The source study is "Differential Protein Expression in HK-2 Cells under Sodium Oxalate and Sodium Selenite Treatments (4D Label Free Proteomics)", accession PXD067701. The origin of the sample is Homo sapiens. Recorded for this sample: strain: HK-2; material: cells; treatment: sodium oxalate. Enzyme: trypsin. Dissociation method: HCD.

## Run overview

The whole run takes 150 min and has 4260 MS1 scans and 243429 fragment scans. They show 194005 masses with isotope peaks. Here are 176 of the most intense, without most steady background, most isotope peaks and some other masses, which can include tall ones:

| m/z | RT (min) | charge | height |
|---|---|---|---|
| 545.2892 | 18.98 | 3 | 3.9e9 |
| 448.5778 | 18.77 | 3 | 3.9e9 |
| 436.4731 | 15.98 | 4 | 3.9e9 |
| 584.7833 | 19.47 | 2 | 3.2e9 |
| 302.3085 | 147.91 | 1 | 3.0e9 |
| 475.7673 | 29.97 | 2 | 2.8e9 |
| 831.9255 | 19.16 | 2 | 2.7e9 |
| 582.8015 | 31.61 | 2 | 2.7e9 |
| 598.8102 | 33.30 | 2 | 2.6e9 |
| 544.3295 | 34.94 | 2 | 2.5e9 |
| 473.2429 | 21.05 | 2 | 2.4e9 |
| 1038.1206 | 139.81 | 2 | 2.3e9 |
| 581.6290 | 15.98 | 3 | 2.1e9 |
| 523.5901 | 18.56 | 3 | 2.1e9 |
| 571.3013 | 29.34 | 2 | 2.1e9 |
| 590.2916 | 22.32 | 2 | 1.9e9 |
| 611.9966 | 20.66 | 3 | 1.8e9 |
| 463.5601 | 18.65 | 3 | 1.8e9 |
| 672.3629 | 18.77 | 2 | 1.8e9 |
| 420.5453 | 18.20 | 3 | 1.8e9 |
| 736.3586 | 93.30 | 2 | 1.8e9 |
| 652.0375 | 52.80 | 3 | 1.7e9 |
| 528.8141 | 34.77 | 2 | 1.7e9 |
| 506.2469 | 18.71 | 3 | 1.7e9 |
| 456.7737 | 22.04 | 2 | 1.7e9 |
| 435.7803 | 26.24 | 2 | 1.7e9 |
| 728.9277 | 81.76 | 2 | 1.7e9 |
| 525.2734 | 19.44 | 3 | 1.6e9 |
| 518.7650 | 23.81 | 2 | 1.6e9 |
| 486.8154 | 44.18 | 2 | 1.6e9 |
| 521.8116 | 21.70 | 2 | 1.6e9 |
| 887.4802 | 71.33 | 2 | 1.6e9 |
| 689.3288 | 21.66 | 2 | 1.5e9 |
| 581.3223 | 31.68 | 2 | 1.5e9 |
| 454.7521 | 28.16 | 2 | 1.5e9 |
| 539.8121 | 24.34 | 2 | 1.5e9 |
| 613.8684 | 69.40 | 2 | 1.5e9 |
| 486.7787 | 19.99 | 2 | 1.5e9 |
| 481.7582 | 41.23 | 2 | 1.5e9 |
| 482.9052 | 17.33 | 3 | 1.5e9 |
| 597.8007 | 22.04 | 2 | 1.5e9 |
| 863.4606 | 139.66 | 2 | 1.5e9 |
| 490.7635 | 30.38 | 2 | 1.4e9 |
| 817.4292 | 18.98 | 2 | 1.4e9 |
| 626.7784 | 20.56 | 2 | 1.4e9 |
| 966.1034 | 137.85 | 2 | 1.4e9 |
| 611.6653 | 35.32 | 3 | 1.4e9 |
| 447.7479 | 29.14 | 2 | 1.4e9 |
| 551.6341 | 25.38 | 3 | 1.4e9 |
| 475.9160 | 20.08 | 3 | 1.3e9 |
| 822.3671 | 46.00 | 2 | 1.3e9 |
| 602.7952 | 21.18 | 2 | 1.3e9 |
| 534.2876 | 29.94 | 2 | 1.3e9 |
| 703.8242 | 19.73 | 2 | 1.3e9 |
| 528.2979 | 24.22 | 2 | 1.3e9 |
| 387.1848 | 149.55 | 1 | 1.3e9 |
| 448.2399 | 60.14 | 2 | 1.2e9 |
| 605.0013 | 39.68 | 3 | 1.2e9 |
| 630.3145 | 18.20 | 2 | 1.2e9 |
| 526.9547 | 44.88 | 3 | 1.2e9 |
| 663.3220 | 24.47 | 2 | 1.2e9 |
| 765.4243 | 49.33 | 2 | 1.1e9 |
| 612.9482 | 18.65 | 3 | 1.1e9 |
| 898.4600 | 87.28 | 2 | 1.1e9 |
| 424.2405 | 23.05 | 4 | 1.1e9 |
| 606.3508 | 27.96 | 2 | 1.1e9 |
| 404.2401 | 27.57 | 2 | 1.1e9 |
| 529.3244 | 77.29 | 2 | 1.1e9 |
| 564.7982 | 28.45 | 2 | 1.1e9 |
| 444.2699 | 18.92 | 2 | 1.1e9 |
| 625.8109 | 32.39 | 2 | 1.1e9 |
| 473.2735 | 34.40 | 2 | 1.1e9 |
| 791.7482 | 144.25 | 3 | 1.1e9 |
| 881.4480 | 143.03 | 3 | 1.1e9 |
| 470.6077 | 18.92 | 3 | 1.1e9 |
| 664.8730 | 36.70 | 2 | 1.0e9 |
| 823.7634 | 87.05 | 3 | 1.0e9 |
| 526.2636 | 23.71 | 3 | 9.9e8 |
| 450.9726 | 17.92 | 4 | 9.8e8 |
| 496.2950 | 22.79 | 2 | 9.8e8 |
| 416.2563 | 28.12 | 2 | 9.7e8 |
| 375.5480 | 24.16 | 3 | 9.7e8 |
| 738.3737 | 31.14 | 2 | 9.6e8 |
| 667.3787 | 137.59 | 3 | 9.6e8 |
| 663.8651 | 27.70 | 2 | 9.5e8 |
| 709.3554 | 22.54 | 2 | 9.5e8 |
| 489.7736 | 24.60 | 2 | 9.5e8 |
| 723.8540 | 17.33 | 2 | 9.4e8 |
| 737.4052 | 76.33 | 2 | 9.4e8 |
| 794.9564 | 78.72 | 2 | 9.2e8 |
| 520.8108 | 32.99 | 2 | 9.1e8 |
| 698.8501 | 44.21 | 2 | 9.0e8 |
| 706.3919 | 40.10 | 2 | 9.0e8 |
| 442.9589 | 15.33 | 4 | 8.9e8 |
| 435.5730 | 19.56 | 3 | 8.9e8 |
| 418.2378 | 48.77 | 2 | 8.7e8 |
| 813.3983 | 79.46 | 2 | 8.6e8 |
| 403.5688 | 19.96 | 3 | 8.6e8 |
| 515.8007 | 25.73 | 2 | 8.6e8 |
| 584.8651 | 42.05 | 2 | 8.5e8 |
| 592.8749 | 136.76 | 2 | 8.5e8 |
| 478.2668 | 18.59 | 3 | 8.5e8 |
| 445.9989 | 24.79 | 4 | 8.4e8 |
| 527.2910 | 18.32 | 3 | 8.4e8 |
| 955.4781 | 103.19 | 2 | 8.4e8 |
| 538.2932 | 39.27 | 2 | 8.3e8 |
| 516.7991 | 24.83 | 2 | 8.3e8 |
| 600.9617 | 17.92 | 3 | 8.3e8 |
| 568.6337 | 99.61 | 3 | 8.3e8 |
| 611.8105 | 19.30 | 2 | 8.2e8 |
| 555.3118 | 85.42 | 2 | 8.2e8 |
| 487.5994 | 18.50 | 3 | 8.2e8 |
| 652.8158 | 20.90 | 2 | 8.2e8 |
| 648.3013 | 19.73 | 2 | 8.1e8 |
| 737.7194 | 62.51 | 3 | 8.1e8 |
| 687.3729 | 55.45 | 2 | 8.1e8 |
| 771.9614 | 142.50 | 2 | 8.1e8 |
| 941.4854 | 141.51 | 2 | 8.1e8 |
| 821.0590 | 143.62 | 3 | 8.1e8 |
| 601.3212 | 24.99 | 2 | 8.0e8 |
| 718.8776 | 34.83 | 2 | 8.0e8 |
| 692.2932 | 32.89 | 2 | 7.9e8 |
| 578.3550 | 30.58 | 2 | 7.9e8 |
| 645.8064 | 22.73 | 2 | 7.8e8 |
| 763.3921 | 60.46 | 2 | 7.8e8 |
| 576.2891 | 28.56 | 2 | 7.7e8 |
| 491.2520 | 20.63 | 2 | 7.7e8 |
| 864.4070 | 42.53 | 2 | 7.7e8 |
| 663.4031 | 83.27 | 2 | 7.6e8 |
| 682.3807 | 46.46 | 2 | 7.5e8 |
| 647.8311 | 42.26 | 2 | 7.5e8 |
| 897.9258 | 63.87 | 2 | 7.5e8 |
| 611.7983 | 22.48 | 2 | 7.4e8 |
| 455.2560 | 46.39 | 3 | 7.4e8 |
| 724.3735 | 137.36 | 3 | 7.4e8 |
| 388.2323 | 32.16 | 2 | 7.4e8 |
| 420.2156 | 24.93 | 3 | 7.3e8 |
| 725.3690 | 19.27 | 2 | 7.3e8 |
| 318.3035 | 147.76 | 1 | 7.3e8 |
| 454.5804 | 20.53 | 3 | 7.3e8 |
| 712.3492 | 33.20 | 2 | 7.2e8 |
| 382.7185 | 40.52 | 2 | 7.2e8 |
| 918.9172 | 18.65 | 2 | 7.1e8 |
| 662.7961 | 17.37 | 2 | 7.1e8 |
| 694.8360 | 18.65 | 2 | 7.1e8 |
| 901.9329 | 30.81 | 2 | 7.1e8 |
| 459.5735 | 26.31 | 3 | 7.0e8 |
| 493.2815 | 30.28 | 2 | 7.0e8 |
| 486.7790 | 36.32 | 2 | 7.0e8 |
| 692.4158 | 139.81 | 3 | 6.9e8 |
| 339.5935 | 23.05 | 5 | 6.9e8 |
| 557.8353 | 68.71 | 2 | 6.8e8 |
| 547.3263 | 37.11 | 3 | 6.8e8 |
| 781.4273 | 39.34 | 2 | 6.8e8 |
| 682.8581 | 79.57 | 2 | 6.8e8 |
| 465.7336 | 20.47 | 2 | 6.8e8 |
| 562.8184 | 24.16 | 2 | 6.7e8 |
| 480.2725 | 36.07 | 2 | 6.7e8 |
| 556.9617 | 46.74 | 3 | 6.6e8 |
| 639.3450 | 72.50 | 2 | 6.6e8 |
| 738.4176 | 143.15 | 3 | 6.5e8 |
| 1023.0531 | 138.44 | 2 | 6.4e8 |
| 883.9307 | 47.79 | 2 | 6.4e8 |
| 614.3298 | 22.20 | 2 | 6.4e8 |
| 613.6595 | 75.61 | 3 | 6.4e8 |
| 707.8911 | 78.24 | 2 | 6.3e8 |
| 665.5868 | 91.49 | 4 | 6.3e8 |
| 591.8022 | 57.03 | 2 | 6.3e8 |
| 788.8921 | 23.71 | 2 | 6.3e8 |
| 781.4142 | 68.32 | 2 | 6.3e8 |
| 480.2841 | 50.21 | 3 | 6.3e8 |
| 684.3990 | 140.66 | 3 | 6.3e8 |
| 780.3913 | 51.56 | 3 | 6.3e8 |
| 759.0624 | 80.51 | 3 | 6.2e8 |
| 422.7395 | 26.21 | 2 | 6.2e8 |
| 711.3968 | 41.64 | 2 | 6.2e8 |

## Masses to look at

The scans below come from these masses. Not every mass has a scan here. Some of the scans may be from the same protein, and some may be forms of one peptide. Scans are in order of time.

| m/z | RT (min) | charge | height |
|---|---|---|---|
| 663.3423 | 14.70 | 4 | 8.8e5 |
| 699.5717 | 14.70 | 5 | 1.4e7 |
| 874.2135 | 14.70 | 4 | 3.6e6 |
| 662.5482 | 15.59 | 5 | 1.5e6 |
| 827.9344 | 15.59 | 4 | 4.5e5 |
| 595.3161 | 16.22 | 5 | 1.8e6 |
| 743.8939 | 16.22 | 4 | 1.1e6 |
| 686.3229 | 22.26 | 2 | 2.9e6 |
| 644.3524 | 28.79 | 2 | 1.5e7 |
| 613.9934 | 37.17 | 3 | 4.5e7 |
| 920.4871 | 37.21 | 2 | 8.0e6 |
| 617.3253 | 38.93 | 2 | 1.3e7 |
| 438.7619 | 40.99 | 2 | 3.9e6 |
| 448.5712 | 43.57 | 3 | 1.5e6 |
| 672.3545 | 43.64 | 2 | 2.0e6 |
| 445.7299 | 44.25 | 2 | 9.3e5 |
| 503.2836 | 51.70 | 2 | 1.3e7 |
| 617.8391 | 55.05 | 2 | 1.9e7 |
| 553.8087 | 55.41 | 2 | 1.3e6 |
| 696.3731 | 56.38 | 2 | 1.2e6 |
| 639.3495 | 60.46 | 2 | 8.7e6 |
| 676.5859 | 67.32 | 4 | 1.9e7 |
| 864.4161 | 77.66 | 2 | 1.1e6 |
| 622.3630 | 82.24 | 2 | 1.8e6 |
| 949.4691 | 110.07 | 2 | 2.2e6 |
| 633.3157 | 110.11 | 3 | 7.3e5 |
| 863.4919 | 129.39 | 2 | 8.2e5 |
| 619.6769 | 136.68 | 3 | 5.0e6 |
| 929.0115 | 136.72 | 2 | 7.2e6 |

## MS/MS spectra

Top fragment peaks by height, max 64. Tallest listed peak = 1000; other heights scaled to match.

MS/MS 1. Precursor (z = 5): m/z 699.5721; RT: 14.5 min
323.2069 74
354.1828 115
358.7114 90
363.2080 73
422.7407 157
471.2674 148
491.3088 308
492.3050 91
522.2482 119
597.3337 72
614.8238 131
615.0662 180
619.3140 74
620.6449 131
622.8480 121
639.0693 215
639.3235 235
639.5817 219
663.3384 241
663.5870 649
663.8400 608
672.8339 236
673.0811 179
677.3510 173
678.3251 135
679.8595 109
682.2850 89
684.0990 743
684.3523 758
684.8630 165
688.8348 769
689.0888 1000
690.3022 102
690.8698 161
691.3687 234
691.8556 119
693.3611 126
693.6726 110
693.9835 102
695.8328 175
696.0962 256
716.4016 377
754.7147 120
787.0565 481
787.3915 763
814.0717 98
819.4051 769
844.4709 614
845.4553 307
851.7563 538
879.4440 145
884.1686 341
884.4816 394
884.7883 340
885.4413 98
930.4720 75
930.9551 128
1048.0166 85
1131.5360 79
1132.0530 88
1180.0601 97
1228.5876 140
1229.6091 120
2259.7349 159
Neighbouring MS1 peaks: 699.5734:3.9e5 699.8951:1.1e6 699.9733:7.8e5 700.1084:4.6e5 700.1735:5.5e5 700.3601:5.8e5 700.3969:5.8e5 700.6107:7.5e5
Best match: KPPPAPQQPPPPPAPHPQQHPQQHPQNQAHGK
Assignment confidence: 0.90
Runners-up: none found
Explained peaks: {"b3": 323.2069, "b7 2+": 358.7114, "b8 2+": 422.7407, "b9 2+": 471.2674, "y16 3+": 620.6449, "b7": 716.4016, "y20 3+": 754.7147, "y21 3+": 787.0565, "y21 3+ M+1": 787.3915, "y22 3+": 819.4051, "b8": 844.4709, "y23 3+": 851.7563, "y8": 879.4440, "y16 2+": 930.4720, "y20 2+": 1131.5360, "y21 2+": 1180.0601, "y22 2+": 1228.5876}

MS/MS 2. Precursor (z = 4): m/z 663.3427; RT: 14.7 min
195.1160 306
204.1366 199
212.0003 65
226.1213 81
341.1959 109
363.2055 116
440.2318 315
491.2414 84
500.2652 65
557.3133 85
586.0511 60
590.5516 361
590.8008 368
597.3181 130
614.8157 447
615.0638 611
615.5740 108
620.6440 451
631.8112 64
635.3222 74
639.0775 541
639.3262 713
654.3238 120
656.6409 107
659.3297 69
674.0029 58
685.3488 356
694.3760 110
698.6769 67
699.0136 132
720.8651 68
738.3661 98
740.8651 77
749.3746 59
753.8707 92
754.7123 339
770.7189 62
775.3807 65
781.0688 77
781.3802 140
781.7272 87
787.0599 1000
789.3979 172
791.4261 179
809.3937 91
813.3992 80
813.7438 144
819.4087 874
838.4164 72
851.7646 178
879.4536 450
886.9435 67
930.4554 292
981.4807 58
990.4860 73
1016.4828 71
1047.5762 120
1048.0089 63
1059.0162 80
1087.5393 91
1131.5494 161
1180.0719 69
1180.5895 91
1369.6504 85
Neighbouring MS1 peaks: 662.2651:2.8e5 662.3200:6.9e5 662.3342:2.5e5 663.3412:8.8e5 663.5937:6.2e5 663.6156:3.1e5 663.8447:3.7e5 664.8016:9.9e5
Compared with scan 1, the neutral mass is about 843.48 Da lighter. The two peak together, so the shorter may have broken off the longer in the ion source. Recurring here: that scan's y16 2+, y16 3+, y20 2+, y20 3+, y21 2+, y21 3+, y22 3+ and y23 3+.
Best match: PPPPPAPHPQQHPQQHPQNQAHGK
Assignment confidence: 0.99
Runners-up: none found
Explained peaks: {"b2": 195.1160, "y2": 204.1366, "internal PQ": 226.1213, "y3": 341.1959, "internal PPPA": 363.2055, "y8 2+": 440.2318, "internal HPQQ": 491.2414, "b10-NH3 2+": 500.2652, "b6": 557.3133, "y21 4+": 590.5516, "y21 4+ M+1": 590.8008, "internal PPPAPH": 597.3181, "y22 4+": 614.8157, "y22 4+ M+1": 615.0638, "y16 3+": 620.6440, "y23 4+": 639.0775, "y23 4+ M+1": 639.3262, "y6": 654.3238, "y12 2+": 685.3488, "y18 3+": 698.6769, "y18 3+ M+1": 699.0136, "b14 2+": 753.8707, "y20 3+": 754.7123, "b21 3+": 770.7189, "y21 3+": 787.0599, "b8": 791.4261, "b15-NH3 2+": 809.3937, "y22 3+": 819.4087, "y23 3+": 851.7646, "y8": 879.4536, "y16 2+": 930.4554, "b18-NH3 2+": 990.4860, "y9": 1016.4828, "y20 2+": 1131.5494, "y21 2+": 1180.0719, "y12": 1369.6504}

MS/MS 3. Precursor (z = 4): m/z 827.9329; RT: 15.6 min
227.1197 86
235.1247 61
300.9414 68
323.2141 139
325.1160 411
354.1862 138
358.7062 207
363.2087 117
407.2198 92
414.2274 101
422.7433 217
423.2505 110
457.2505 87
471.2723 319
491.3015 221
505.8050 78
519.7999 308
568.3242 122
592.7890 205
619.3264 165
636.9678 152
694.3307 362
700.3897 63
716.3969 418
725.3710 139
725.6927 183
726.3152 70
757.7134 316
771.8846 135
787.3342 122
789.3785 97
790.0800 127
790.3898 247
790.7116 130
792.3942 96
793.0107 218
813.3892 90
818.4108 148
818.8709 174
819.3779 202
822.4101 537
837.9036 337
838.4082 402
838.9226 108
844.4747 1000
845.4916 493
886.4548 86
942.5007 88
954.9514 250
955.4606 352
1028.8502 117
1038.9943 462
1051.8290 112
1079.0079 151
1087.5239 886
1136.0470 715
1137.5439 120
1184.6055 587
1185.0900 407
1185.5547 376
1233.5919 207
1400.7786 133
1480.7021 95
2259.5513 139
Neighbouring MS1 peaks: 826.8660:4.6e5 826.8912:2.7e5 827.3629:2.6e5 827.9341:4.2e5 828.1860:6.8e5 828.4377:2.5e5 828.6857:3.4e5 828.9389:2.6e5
Against scan 1, this peptide measures about 185.12 Da lighter. Shared peaks include that scan's b3, b7, b7 2+, b8, b8 2+ and b9 2+. Moved by the same mass, divided by the ion's charge: that scan's y8 to 694.3307 (y6 here), y16 2+ to 837.9036 (y14 2+ here), y20 2+ to 1038.9943 (y18 2+ here), y22 2+ to 1136.0470 (y20 2+ here), y22 3+ to 757.7134 (y20 3+ here).
Best match: KPPPAPQQPPPPPAPHPQQHPQQHPQNQAH
Assignment confidence: 0.90
Runners-up: none found
Explained peaks: {"y2": 227.1197, "b3": 323.2141, "b7 2+": 358.7062, "internal PPPA": 363.2087, "b8-NH3 2+": 414.2274, "b8 2+": 422.7433, "b9 2+": 471.2723, "b5": 491.3015, "b10 2+": 519.7999, "b11 2+": 568.3242, "y10 2+": 592.7890, "internal PPAPQQ": 619.3264, "y16 3+": 636.9678, "y6": 694.3307, "b7": 716.3969, "y19 3+": 725.3710, "y20 3+": 757.7134, "y13 2+": 789.3785, "y22 3+": 822.4101, "y14 2+": 837.9036, "y14 2+ M+1": 838.4082, "b8": 844.4747, "y16 2+": 954.9514, "y16 2+ M+1": 955.4606, "y18 2+": 1038.9943, "y19-NH3 2+": 1079.0079, "y9": 1087.5239, "y20 2+": 1136.0470, "y21 2+": 1184.6055, "b14": 1400.7786}

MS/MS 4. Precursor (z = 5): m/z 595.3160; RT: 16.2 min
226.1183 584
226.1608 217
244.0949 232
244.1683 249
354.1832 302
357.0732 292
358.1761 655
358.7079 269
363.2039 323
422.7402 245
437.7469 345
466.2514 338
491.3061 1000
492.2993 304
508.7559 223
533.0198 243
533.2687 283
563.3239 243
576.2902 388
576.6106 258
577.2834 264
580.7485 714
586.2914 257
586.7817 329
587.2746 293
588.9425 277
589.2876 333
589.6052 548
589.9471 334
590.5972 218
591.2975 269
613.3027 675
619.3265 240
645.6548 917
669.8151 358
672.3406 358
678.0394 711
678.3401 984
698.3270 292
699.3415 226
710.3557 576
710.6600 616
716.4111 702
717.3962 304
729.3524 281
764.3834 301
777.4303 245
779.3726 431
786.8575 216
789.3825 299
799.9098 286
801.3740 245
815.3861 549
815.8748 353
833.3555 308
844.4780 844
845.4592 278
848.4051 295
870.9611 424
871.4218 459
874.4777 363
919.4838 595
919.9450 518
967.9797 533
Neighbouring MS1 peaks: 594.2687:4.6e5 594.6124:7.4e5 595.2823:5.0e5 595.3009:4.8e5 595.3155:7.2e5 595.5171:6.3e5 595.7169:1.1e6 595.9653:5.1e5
Compared with scan 3, the neutral mass is about 336.16 Da lighter. The peaks in common include that scan's b5, b7, b7 2+, b8 and b8 2+. Moved by the same mass, divided by the ion's charge: scan 3's y6 to 358.1761 (y3 here), y14 2+ to 669.8151 (y11 2+ here), y20 2+ to 967.9797 (y17 2+ here), y20 3+ to 645.6548 (y17 3+ here), y22 3+ to 710.3557 (y19 3+ here).
Best match: KPPPAPQQPPPPPAPHPQQHPQQHPQN
Assignment confidence: 0.90
Runners-up: none found
Explained peaks: {"b2": 226.1608, "y2-NH3": 244.0949, "y3": 358.1761, "b7 2+": 358.7079, "internal PPPA": 363.2039, "b8 2+": 422.7402, "b5": 491.3061, "y16 3+": 613.3027, "internal PPAPQQ": 619.3265, "y17 3+": 645.6548, "y11 2+": 669.8151, "y19 3+": 710.3557, "b7": 716.4111, "b8": 844.4780, "y7": 848.4051, "y17 2+": 967.9797}

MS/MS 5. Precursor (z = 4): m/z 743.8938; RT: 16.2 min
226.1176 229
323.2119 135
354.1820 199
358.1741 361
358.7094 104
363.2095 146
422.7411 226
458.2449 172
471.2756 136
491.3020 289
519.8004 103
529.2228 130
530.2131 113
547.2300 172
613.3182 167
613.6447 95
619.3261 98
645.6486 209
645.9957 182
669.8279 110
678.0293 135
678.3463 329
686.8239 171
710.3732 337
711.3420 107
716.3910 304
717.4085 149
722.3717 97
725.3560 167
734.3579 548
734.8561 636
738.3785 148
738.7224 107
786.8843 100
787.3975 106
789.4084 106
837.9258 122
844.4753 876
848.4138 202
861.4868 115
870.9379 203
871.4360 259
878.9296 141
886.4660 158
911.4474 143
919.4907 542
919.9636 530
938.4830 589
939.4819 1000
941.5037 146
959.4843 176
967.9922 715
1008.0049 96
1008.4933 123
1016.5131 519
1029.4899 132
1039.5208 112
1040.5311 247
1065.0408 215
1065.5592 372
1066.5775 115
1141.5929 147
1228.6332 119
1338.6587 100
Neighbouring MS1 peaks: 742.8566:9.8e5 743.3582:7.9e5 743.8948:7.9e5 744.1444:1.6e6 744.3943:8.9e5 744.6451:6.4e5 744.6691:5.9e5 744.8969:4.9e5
The same neutral mass as scan 4, at another charge and at about the same time. Shared peaks include scan 4's b7 2+, b8, b8 2+, y3, y7, y11 2+, y17 2+ and y17 3+.
Best match: KPPPAPQQPPPPPAPHPQQHPQQHPQN
Assignment confidence: 0.90
Runners-up: none found
Explained peaks: {"b3": 323.2119, "internal PQQ": 354.1820, "y3": 358.1741, "b7 2+": 358.7094, "internal PPPA": 363.2095, "b8 2+": 422.7411, "b9 2+": 471.2756, "b5": 491.3020, "b10 2+": 519.8004, "y16 3+": 613.3182, "internal PPAPQQ": 619.3261, "y17 3+": 645.6486, "y11 2+": 669.8279, "y19 3+": 710.3732, "internal PHPQQH": 725.3560, "y13 2+": 786.8843, "b8": 844.4753, "y7": 848.4138, "y15 2+": 870.9379, "y15 2+ M+1": 871.4360, "y17-NH3 2+": 959.4843, "y17 2+": 967.9922, "y18-NH3 2+": 1008.0049, "y18 2+": 1016.5131, "y19 2+": 1065.0408, "y11": 1338.6587}

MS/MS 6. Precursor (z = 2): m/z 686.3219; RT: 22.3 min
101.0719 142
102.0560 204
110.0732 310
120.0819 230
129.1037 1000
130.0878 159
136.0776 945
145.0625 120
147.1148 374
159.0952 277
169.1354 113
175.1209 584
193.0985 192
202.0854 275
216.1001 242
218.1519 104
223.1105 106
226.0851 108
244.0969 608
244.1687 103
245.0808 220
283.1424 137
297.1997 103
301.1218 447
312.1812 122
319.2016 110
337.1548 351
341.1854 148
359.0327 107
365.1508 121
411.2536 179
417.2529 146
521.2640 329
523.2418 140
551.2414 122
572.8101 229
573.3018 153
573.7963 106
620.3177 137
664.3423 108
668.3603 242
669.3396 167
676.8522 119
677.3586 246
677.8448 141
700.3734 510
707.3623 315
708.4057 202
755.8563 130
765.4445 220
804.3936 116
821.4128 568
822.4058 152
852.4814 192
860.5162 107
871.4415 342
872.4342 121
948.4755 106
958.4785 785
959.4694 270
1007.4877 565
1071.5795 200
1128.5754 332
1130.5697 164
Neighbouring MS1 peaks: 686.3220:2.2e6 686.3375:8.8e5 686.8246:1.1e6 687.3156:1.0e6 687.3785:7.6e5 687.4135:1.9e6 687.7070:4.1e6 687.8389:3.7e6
Best match: SGGYWNSVSDTAK
Assignment confidence: 0.99
Runners-up: none found
Explained peaks: {"y1-H2O": 129.1037, "y1-NH3": 130.0878, "Imm-Y": 136.0776, "b2": 145.0625, "y1": 147.1148, "Imm-W": 159.0952, "b3": 202.0854, "y2": 218.1519, "y3": 319.2016, "a4": 337.1548, "b4": 365.1508, "y5": 521.2640, "b5": 551.2414, "y7": 707.3623, "y8-NH3": 804.3936, "y8": 821.4128, "y9": 1007.4877}

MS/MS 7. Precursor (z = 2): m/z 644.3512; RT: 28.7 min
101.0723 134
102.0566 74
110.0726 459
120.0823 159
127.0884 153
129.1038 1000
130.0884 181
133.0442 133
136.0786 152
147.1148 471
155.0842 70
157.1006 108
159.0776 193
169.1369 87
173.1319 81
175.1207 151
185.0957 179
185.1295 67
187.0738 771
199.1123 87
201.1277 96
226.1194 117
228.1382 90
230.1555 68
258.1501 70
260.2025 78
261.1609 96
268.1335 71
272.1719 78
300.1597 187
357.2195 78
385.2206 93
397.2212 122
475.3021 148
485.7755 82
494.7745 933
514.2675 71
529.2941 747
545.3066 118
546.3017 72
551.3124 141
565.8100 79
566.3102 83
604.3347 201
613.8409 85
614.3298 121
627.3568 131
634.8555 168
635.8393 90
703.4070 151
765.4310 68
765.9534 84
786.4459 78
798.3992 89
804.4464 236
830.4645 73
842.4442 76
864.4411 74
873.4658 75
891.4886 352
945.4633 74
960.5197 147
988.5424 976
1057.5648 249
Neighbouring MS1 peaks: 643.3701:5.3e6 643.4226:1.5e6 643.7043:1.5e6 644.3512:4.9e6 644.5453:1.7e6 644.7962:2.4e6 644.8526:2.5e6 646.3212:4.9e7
Best match: GELPSTVESLQK
Assignment confidence: 0.99
Runners-up: none found
Explained peaks: {"Imm-Q": 101.0723, "Imm-E": 102.0566, "y1-H2O": 129.1038, "y1-NH3": 130.0884, "y1": 147.1148, "internal PS-CO": 157.1006, "a2": 159.0776, "internal TV-CO": 173.1319, "internal PS": 185.0957, "b2": 187.0738, "internal TV": 201.1277, "y2-NH3": 258.1501, "b3": 300.1597, "y9-H2O 2+": 485.7755, "y9 2+": 494.7745, "y10 2+": 551.3124, "y5": 604.3347, "precursor-NH3 2+": 635.8393, "y6": 703.4070, "y7-H2O": 786.4459, "y7": 804.4464, "y8": 891.4886, "y9": 988.5424}

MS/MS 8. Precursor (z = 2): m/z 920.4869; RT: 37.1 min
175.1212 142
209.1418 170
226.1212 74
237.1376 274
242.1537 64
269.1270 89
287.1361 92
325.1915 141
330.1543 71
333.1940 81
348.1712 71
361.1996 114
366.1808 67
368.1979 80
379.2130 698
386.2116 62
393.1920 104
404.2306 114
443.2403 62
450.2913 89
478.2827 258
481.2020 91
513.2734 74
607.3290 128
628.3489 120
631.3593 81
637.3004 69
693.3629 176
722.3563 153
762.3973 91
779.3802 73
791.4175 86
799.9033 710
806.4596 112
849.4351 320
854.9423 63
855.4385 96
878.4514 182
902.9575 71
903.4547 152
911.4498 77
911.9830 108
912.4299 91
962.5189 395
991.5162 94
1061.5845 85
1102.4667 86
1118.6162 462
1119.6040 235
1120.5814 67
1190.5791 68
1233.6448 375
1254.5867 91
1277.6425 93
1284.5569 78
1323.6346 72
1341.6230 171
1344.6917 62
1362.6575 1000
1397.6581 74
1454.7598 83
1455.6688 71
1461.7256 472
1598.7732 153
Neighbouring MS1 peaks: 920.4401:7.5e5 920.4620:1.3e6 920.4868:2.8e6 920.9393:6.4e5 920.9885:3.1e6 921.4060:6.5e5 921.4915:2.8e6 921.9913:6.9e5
Best match: LQHVEDGVLSMQVASAR
Assignment confidence: 0.99
Runners-up: none found
Explained peaks: {"y1": 175.1212, "internal HV-CO": 209.1418, "internal HV": 237.1376, "b2": 242.1537, "y3": 333.1940, "internal HVE-H2O": 348.1712, "b3-H2O": 361.1996, "internal HVE": 366.1808, "b3": 379.2130, "y4-H2O": 386.2116, "y4": 404.2306, "a4": 450.2913, "b4": 478.2827, "b5": 607.3290, "y6": 631.3593, "b6": 722.3563, "y7": 762.3973, "b7": 779.3802, "y15 2+": 799.9033, "y8": 849.4351, "y16-H2O 2+": 854.9423, "y16-NH3 2+": 855.4385, "b8": 878.4514, "precursor-NH3 2+": 911.9830, "y9": 962.5189, "b9": 991.5162, "y10": 1061.5845, "y11": 1118.6162, "y12": 1233.6448, "y13-H2O": 1344.6917, "y13": 1362.6575, "y14": 1461.7256}

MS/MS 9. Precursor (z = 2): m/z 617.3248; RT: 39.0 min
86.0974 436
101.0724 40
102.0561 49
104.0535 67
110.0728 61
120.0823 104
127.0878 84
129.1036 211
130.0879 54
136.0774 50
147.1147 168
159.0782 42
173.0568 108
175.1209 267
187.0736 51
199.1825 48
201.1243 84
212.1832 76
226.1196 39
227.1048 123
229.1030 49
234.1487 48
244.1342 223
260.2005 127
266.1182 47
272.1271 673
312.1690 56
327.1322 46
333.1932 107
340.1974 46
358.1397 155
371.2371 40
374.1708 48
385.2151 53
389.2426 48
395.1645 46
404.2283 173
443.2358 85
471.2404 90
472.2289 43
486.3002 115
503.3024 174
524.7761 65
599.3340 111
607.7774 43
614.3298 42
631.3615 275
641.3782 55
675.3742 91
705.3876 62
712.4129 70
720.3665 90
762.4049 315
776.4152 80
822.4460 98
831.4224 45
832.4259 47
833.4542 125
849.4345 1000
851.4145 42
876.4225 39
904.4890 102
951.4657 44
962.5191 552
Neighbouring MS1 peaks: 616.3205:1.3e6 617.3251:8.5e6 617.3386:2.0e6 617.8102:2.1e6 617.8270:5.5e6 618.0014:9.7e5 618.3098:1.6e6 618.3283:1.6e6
Against scan 8, the neutral mass is about 606.32 Da lighter. Shared peaks include that scan's y1, y3, y4, y6, y7, y8 and y9. Shifted by that mass: that scan's b7 to 173.0568 (b2 here), b8 to 272.1271 (b3 here).
Best match: DGVLSMQVASAR
Assignment confidence: 0.99
Runners-up: none found
Explained peaks: {"Imm-L/I": 86.0974, "Imm-Q": 101.0724, "Imm-M": 104.0535, "internal AS": 159.0782, "b2": 173.0568, "y1": 175.1209, "internal LS": 201.1243, "a3": 244.1342, "b3": 272.1271, "y3": 333.1932, "b4": 385.2151, "y4": 404.2283, "y5": 503.3024, "y6-NH3": 614.3298, "y6": 631.3615, "y7": 762.4049, "y8-H2O": 831.4224, "y8-H2O M+1": 832.4259, "y8": 849.4345, "y9": 962.5191}

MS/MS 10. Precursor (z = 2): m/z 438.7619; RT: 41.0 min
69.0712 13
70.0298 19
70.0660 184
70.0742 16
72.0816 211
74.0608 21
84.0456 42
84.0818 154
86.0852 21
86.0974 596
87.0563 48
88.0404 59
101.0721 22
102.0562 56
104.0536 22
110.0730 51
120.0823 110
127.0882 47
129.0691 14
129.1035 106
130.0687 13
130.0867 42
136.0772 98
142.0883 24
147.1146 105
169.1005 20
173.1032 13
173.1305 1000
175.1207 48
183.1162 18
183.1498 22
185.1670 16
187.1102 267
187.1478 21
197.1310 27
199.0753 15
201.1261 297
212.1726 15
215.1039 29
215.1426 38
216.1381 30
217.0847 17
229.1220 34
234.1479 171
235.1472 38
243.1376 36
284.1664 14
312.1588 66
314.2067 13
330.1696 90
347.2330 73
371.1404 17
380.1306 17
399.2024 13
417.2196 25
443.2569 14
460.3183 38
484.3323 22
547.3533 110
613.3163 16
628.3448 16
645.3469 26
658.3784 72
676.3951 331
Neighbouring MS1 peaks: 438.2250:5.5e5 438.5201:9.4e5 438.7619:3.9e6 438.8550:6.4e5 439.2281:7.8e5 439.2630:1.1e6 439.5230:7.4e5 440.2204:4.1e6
Best match: SLESLLSK
Assignment confidence: 0.99
Runners-up: none found
Explained peaks: {"Imm-E-H2O": 84.0456, "Imm-K-NH3": 84.0818, "Imm-L/I": 86.0974, "Imm-E": 102.0562, "y1-H2O": 129.1035, "y1-NH3": 130.0867, "y1": 147.1146, "a2": 173.1305, "b2-H2O": 183.1162, "internal ES-H2O": 199.0753, "b2": 201.1261, "internal LE-CO": 215.1426, "y2-H2O": 216.1381, "internal ES": 217.0847, "y2": 234.1479, "internal LE": 243.1376, "b3-H2O": 312.1588, "b3": 330.1696, "y3": 347.2330, "internal LESL": 443.2569, "y4": 460.3183, "y5": 547.3533, "y6-H2O": 658.3784, "y6": 676.3951}

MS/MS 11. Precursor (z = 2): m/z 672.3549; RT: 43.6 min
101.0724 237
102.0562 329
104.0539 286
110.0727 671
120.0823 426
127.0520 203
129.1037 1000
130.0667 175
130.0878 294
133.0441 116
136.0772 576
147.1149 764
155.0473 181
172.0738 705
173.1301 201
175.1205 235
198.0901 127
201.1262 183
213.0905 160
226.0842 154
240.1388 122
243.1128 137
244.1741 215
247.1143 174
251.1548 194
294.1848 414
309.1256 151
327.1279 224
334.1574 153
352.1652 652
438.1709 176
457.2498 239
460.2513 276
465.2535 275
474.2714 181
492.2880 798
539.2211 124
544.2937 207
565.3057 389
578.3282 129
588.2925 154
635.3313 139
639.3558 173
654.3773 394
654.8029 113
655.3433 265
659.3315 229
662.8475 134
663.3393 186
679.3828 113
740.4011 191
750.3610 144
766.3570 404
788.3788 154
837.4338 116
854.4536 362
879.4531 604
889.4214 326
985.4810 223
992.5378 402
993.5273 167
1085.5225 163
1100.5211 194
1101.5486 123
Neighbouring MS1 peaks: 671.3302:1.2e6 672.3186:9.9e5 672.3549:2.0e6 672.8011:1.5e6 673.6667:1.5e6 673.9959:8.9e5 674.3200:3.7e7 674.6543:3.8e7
Best match: DVHLLMTNC[+57.0215]IK
Assignment confidence: 0.99
Runners-up: none found
Explained peaks: {"Imm-M": 104.0539, "Imm-H": 110.0727, "y1-H2O": 129.1037, "y1-NH3": 130.0878, "Imm-C(cam)": 133.0441, "y1": 147.1149, "b3-H2O": 334.1574, "b3": 352.1652, "b4": 465.2535, "y9 2+": 565.3057, "b5": 578.3282, "y5": 635.3313, "precursor-H2O 2+": 663.3393, "y6": 766.3570, "y7": 879.4531, "y8": 992.5378}

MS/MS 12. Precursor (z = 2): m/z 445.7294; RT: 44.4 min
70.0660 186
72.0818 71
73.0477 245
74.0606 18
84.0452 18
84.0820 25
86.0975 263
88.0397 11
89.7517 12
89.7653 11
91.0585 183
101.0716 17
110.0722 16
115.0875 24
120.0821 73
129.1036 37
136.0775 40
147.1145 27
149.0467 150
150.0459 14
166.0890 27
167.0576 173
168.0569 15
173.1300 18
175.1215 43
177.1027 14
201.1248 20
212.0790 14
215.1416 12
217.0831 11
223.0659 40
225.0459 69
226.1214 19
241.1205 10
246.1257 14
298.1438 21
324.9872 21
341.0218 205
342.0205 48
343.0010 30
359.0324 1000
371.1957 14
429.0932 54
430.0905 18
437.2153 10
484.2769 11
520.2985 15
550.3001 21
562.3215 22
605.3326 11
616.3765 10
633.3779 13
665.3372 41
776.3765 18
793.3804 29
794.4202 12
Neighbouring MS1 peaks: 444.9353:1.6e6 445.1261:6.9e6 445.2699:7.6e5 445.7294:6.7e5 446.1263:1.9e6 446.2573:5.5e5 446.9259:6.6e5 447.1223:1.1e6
Best match: PQDFLDR
Assignment confidence: 0.60
Runners-up: something else [0.40]
Explained peaks: {"Imm-P": 70.0660, "Imm-Q-NH3": 84.0452, "Imm-L/I": 86.0975, "Imm-D": 88.0397, "Imm-Q": 101.0716, "Imm-F": 120.0821, "y1": 175.1215, "b2": 226.1214, "precursor-NH3 2+": 437.2153, "y4": 550.3001, "y5": 665.3372, "y6-NH3": 776.3765, "y6": 793.3804}

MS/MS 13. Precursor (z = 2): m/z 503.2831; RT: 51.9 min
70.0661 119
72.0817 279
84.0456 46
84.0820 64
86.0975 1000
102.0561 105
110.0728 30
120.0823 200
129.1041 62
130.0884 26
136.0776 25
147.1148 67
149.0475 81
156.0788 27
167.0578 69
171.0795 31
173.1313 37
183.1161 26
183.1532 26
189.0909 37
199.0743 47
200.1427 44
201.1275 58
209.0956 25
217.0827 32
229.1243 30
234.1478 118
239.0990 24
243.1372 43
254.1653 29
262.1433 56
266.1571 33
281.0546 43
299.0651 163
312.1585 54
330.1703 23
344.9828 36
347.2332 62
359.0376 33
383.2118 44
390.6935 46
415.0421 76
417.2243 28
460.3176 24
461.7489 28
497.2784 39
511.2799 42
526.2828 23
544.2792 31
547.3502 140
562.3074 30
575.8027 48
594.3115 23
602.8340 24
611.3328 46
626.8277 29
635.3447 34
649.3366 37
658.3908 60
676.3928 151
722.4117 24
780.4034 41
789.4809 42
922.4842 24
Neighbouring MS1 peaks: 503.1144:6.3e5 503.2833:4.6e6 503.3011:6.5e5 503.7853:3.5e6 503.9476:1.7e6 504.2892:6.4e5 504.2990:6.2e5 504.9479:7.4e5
Against scan 10, the neutral mass is about 129.04 Da heavier. Shared peaks include that scan's y1, y2, y3, y4, y5 and y6. Moved by the same mass: that scan's b2 to 330.1703 (b3 here).
Best match: ESLESLLSK
Assignment confidence: 0.99
Runners-up: none found
Explained peaks: {"Imm-E-H2O": 84.0456, "Imm-K-NH3": 84.0820, "Imm-L/I": 86.0975, "a1": 102.0561, "y1-H2O": 129.1041, "y1-NH3": 130.0884, "y1": 147.1148, "internal SL-CO": 173.1313, "internal SL-H2O": 183.1161, "a2": 189.0909, "b2-H2O": 199.0743, "internal SL": 201.1275, "b2": 217.0827, "y2": 234.1478, "internal LE": 243.1372, "b3-H2O": 312.1585, "b3": 330.1703, "y3": 347.2332, "y4": 460.3176, "y5": 547.3502, "y6-H2O": 658.3908, "y6": 676.3928, "y7": 789.4809}

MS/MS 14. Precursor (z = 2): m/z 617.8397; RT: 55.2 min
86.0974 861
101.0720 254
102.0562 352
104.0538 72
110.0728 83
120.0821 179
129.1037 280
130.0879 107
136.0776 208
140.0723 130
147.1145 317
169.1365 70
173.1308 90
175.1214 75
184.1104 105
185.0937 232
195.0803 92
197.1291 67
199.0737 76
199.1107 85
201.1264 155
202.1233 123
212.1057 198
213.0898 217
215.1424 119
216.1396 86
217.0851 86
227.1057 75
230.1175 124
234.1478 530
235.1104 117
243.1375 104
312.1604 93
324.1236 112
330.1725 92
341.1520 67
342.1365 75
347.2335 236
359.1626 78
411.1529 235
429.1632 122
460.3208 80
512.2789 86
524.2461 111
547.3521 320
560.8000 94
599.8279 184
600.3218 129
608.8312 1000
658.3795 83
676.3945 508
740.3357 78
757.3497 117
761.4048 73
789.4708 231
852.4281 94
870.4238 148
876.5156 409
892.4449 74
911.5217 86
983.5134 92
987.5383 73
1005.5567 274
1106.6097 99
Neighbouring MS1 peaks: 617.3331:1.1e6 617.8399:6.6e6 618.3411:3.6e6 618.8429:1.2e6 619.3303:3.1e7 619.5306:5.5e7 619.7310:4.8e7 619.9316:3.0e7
Compared with scan 13, this peptide measures about 229.11 Da heavier. The peaks in common include that scan's y1, y2, y3, y4, y5, y6 and y7.
Best match: QTESLESLLSK
Assignment confidence: 0.99
Runners-up: none found
Explained peaks: {"Imm-L/I": 86.0974, "a1": 101.0720, "Imm-E": 102.0562, "y1-H2O": 129.1037, "y1-NH3": 130.0879, "y1": 147.1145, "internal SL-CO": 173.1308, "internal ES-H2O": 199.0737, "internal SL": 201.1264, "a2": 202.1233, "b2-H2O": 212.1057, "b2-NH3": 213.0898, "internal LE-CO": 215.1424, "y2-H2O": 216.1396, "internal ES": 217.0851, "b2": 230.1175, "y2": 234.1478, "internal LE": 243.1375, "internal ESL-H2O": 312.1604, "internal ESL": 330.1725, "b3-H2O": 341.1520, "b3-NH3": 342.1365, "y3": 347.2335, "b3": 359.1626, "b4-NH3": 429.1632, "y4": 460.3208, "y5": 547.3521, "precursor-H2O 2+": 608.8312, "y6-H2O": 658.3795, "y6": 676.3945, "b7-H2O": 757.3497, "y7": 789.4708, "b8-H2O": 870.4238, "y8": 876.5156, "b9-H2O": 983.5134, "y9-H2O": 987.5383, "y9": 1005.5567, "y10": 1106.6097}

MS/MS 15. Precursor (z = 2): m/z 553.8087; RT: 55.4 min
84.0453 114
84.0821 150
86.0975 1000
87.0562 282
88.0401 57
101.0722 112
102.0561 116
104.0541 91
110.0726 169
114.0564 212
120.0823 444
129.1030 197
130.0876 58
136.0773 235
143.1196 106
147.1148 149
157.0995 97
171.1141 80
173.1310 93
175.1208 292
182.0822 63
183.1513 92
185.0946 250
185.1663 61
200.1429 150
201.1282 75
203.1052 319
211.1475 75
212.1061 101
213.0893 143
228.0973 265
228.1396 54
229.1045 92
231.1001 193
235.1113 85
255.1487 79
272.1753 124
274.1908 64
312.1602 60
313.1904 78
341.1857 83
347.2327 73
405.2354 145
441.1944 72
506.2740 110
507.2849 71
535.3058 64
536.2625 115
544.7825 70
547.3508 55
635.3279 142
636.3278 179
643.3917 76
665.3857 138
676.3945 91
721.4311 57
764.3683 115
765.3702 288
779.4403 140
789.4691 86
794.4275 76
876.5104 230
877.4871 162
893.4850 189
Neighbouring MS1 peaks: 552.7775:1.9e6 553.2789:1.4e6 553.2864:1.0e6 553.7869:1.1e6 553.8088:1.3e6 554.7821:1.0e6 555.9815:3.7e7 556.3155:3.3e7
Relative to scan 13, the neutral mass is about 101.05 Da heavier. The peaks in common include scan 13's y1, y3, y5 and y6.
Best match: TESLESLLSK
Assignment confidence: 0.90
Runners-up: none found
Explained peaks: {"Imm-E-H2O": 84.0453, "Imm-K-NH3": 84.0821, "Imm-L/I": 86.0975, "Imm-E": 102.0561, "y1-H2O": 129.1030, "y1-NH3": 130.0876, "y1": 147.1148, "a2": 203.1052, "b2-H2O": 213.0893, "b2": 231.1001, "y3": 347.2327, "y5": 547.3508, "y6": 676.3945, "y8": 876.5104}

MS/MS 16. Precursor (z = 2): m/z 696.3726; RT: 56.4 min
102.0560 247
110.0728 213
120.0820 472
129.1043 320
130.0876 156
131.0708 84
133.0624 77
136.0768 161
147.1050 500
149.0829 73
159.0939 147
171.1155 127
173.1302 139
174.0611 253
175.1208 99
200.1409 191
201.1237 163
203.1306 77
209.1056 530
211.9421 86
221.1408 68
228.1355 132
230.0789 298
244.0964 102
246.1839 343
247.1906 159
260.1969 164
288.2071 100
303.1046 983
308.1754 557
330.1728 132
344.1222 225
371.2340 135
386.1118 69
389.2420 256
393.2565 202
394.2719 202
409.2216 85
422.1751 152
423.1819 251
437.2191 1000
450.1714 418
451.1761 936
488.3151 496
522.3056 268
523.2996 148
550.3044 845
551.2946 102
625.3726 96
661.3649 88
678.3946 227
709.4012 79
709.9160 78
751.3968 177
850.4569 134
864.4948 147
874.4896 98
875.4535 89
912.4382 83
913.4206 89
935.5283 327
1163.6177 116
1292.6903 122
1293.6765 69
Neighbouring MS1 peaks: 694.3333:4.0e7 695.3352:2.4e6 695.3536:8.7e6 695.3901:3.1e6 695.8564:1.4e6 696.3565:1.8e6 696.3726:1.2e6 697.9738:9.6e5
Best match: NDNIAIFTEVQK
Assignment confidence: 0.70
Runners-up: something else [0.30]
Explained peaks: {"Imm-E": 102.0560, "Imm-F": 120.0820, "y1-H2O": 129.1043, "y1-NH3": 130.0876, "b2": 230.0789, "b3": 344.1222, "y6": 751.3968, "y7": 864.4948, "y8": 935.5283}

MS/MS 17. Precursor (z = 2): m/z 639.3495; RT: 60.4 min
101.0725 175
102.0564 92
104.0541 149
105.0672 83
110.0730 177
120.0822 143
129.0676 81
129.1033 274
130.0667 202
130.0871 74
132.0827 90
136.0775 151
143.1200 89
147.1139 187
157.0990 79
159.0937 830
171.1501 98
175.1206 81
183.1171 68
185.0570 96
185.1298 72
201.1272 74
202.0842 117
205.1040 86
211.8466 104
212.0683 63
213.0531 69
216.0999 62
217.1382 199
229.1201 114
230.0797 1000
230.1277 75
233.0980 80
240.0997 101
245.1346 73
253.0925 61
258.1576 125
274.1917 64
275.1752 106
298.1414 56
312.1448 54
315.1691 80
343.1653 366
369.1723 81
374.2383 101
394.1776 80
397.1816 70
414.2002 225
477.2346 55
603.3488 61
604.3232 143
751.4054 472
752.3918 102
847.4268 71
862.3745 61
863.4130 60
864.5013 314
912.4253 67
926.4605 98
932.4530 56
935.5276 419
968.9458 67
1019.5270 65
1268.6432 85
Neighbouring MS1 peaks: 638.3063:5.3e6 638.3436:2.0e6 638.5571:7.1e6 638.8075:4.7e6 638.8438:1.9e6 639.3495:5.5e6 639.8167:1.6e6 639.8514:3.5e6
Best match: DNIAIFTEVQK
Assignment confidence: 0.99
Runners-up: none found
Explained peaks: {"Imm-Q": 101.0725, "Imm-E": 102.0564, "Imm-F": 120.0822, "y1-H2O": 129.1033, "y1-NH3": 130.0871, "y1": 147.1139, "a2": 202.0842, "b2-H2O": 212.0683, "b2-NH3": 213.0531, "b2": 230.0797, "y2": 275.1752, "a3": 315.1691, "b3": 343.1653, "y3": 374.2383, "b4-NH3": 397.1816, "b4": 414.2002, "internal FTEV": 477.2346, "y5": 604.3232, "y6": 751.4054, "y7": 864.5013, "y8": 935.5276}

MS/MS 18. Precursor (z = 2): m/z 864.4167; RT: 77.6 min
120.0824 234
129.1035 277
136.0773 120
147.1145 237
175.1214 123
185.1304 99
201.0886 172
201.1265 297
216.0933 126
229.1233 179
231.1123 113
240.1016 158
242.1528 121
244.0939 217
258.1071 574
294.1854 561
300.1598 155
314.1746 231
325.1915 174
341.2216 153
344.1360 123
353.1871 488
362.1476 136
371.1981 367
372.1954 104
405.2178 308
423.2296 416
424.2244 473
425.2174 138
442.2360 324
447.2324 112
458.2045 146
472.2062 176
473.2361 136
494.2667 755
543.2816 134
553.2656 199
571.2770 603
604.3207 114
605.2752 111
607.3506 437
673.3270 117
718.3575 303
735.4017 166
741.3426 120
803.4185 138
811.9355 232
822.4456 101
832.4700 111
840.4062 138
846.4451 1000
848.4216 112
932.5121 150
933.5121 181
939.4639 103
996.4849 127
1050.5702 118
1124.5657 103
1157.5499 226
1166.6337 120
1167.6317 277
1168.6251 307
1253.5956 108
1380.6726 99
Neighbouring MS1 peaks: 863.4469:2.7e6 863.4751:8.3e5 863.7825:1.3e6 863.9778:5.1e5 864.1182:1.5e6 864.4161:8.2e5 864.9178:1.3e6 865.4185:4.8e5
Best match: DIQDVSMVVNYDMAK
Assignment confidence: 0.80
Runners-up: something else [0.20]
Explained peaks: {"y1-H2O": 129.1035, "Imm-Y": 136.0773, "y1": 147.1145, "a2": 201.1265, "b2": 229.1233, "b4": 472.2062, "a5": 543.2816, "b5-H2O": 553.2656, "b5": 571.2770, "y13-H2O 2+": 741.3426, "y7": 840.4062, "y8": 939.4639, "y10": 1157.5499}

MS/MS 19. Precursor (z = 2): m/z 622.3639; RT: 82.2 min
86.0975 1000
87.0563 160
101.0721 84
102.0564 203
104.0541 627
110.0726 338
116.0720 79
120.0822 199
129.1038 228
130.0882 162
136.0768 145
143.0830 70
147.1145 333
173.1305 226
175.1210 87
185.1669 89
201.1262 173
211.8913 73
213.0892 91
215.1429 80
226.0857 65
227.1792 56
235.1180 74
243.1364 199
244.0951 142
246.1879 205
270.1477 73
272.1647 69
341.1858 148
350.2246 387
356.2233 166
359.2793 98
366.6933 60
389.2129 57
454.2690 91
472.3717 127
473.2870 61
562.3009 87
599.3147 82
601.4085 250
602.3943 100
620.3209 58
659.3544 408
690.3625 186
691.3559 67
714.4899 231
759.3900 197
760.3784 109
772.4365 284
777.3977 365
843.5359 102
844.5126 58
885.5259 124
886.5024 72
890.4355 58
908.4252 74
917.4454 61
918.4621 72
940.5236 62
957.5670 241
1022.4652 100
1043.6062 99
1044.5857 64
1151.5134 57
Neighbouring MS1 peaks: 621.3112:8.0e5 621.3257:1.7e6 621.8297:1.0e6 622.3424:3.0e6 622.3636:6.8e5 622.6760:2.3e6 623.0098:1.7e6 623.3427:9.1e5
Best match: SLSALIGEAVGAR
Assignment confidence: 0.99
Runners-up: none found
Explained peaks: {"Imm-L/I": 86.0975, "Imm-E": 102.0564, "a2": 173.1305, "y1": 175.1210, "b2": 201.1262, "b3-H2O": 270.1477, "internal LSA": 272.1647, "b4-H2O": 341.1858, "b5-H2O": 454.2690, "y5": 473.2870, "y7": 659.3544, "y8": 772.4365, "y9": 885.5259, "y11": 1043.6062}

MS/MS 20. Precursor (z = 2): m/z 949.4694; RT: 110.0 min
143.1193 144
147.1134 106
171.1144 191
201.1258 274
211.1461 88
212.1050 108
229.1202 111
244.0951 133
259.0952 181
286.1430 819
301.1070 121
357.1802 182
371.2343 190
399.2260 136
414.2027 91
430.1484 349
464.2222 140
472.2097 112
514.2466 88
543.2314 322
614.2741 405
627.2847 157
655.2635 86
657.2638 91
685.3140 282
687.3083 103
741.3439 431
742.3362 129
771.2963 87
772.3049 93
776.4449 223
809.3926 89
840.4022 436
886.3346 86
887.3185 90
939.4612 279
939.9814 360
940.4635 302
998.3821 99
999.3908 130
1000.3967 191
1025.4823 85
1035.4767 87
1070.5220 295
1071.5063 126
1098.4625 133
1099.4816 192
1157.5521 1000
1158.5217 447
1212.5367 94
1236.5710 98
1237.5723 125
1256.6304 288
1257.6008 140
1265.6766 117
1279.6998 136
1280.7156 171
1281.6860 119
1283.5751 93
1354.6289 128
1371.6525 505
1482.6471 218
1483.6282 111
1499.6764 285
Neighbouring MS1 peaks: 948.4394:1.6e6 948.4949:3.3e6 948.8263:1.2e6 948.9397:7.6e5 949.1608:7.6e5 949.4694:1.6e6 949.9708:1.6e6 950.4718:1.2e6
Best match: GIDIQDVSMVVNYDMAK
Assignment confidence: 0.99
Runners-up: none found
Explained peaks: {"a2": 143.1193, "y1": 147.1134, "b2": 171.1144, "y2-NH3": 201.1258, "internal ID": 229.1202, "internal QD": 244.0951, "b3": 286.1430, "internal DIQ": 357.1802, "a4": 371.2343, "b4": 399.2260, "y4": 464.2222, "internal DIQD": 472.2097, "y5": 627.2847, "y13-H2O 2+": 741.3439, "y7": 840.4022, "y8": 939.4612, "precursor-H2O 2+": 940.4635, "y9": 1070.5220, "y10": 1157.5521, "y11": 1256.6304, "y12-NH3": 1354.6289, "y12": 1371.6525, "y13-NH3": 1482.6471, "y13": 1499.6764}

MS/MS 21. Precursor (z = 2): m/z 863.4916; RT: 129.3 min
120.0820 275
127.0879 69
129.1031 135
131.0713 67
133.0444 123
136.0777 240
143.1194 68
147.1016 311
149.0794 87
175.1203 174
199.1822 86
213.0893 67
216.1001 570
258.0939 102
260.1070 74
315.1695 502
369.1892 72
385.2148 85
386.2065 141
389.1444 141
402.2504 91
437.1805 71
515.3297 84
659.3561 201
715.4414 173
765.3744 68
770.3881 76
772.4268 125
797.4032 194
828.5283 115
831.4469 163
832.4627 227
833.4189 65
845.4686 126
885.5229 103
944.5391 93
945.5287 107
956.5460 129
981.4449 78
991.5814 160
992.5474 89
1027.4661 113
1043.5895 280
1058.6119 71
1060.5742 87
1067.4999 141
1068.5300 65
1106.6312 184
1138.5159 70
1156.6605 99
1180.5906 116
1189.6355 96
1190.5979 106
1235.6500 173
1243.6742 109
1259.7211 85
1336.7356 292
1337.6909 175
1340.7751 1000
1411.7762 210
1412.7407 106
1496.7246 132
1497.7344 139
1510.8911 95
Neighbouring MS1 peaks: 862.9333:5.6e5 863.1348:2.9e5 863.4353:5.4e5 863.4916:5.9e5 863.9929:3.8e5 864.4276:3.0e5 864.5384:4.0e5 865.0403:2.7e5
Compared with scan 19, this peptide measures about 482.26 Da heavier. The peaks in common include scan 19's y1, y7, y8, y9 and y11.
Best match: SQVAPSLSALIGEAVGAR
Assignment confidence: 0.99
Runners-up: none found
Explained peaks: {"y1": 175.1203, "b2": 216.1001, "b3": 315.1695, "y4-NH3": 385.2148, "b4": 386.2065, "y4": 402.2504, "y7": 659.3561, "y8": 772.4268, "y9": 885.5229, "y10": 956.5460, "y11": 1043.5895, "b12-H2O": 1106.6312, "y12": 1156.6605, "b13-H2O": 1235.6500, "y14": 1340.7751, "y15": 1411.7762, "y16": 1510.8911}

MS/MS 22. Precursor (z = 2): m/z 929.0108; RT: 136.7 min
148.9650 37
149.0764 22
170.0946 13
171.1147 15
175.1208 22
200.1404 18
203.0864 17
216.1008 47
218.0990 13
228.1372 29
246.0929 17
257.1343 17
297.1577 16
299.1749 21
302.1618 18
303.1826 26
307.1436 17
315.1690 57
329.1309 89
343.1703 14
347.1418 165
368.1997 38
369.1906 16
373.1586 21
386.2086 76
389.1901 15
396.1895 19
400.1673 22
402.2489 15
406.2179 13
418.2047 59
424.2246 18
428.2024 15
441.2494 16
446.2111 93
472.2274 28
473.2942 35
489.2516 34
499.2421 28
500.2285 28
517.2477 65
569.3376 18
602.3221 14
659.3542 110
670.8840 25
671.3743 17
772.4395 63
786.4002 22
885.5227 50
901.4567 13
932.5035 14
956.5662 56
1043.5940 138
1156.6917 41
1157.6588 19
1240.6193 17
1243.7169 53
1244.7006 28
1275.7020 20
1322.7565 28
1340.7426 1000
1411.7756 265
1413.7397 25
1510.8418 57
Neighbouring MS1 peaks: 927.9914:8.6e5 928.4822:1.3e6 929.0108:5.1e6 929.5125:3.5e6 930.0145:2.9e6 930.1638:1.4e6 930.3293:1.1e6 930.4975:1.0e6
Against scan 21, this peptide measures about 131.04 Da heavier. The peaks in common include that scan's y1, y4, y7, y8, y9, y10 and y11. Moved by the same mass: scan 21's b2 to 347.1418 (b3 here), b3 to 446.2111 (b4 here), b4 to 517.2477 (b5 here).
Best match: MSQVAPSLSALIGEAVGAR
Assignment confidence: 0.99
Runners-up: none found
Explained peaks: {"internal VA": 171.1147, "y1": 175.1208, "internal QV-CO": 200.1404, "internal SQ": 216.1008, "internal QV": 228.1372, "internal SQV-H2O": 297.1577, "internal QVA": 299.1749, "y3": 303.1826, "internal SQV": 315.1690, "b3-H2O": 329.1309, "b3": 347.1418, "internal SQVA": 386.2086, "y4": 402.2489, "b4-H2O": 428.2024, "b4": 446.2111, "y5": 473.2942, "a5": 489.2516, "b5-H2O": 499.2421, "b5-NH3": 500.2285, "b5": 517.2477, "internal PSLSAL": 569.3376, "y6": 602.3221, "y7": 659.3542, "y14 2+": 670.8840, "y8": 772.4395, "y9": 885.5227, "b9": 901.4567, "y10": 956.5662, "y11": 1043.5940, "y12": 1156.6917, "y13": 1243.7169, "y14-H2O": 1322.7565, "y14": 1340.7426}

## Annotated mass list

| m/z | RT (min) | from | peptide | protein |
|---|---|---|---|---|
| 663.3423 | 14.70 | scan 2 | PPPPPAPHPQQHPQQHPQNQAHGK | CKAP4 |
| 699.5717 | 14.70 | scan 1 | KPPPAPQQPPPPPAPHPQQHPQQHPQNQAHGK | CKAP4 |
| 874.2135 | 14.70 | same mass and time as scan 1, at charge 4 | KPPPAPQQPPPPPAPHPQQHPQQHPQNQAHGK | CKAP4 |
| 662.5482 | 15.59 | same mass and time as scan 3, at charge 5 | KPPPAPQQPPPPPAPHPQQHPQQHPQNQAH | CKAP4 |
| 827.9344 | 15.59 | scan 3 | KPPPAPQQPPPPPAPHPQQHPQQHPQNQAH | CKAP4 |
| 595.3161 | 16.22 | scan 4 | KPPPAPQQPPPPPAPHPQQHPQQHPQN | CKAP4 |
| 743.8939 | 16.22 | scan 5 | KPPPAPQQPPPPPAPHPQQHPQQHPQN | CKAP4 |
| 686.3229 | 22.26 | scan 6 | SGGYWNSVSDTAK | RPS6KA3 |
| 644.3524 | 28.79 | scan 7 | GELPSTVESLQK | CKAP4 |
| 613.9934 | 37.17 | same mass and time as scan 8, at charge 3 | LQHVEDGVLSMQVASAR | CKAP4 |
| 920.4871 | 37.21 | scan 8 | LQHVEDGVLSMQVASAR | CKAP4 |
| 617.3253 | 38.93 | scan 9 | DGVLSMQVASAR | CKAP4 |
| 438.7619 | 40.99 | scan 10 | SLESLLSK | CKAP4 (or a close relative) |
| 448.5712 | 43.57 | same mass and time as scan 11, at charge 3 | DVHLLMTNC[+57.0215]IK | AP1G1 |
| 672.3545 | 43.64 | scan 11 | DVHLLMTNC[+57.0215]IK | AP1G1 |
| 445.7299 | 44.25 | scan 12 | PQDFLDR (uncertain) | CKAP4, if the peptide is right |
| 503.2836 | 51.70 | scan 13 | ESLESLLSK | CKAP4 |
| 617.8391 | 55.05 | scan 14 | QTESLESLLSK | CKAP4 |
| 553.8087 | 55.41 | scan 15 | TESLESLLSK | CKAP4 |
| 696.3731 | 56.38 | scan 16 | NDNIAIFTEVQK (uncertain) | CKAP4, if the peptide is right |
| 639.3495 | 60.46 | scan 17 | DNIAIFTEVQK | CKAP4 |
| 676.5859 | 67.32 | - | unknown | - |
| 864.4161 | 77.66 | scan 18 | DIQDVSMVVNYDMAK (uncertain) | DDX23, if the peptide is right |
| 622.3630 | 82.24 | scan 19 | SLSALIGEAVGAR | NOP56 |
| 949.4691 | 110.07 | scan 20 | GIDIQDVSMVVNYDMAK | DDX23 |
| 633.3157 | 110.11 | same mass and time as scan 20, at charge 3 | GIDIQDVSMVVNYDMAK | DDX23 |
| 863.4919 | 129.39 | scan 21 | SQVAPSLSALIGEAVGAR | NOP56 |
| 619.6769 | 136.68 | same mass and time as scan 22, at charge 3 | MSQVAPSLSALIGEAVGAR | NOP56 |
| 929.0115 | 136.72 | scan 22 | MSQVAPSLSALIGEAVGAR | NOP56 |

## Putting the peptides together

- Scans 1, 2, 3, 4, 5, 7, 8, 9, 10, 13, 14, 15 and 17: 12 peptides of Cytoskeleton-associated protein 4 (CKAP4, Q07065). These scans cover residues 35-66, 250-260, 413-440 and 494-505 of its 602 residues. 1 of the peptides could also come from a close relative. Scans 12 and 16 may belong here too.
- Scans 19, 21 and 22: 3 peptides of Nucleolar protein 56 (NOP56, O00567). These scans cover residues 289-307 of its 594 residues.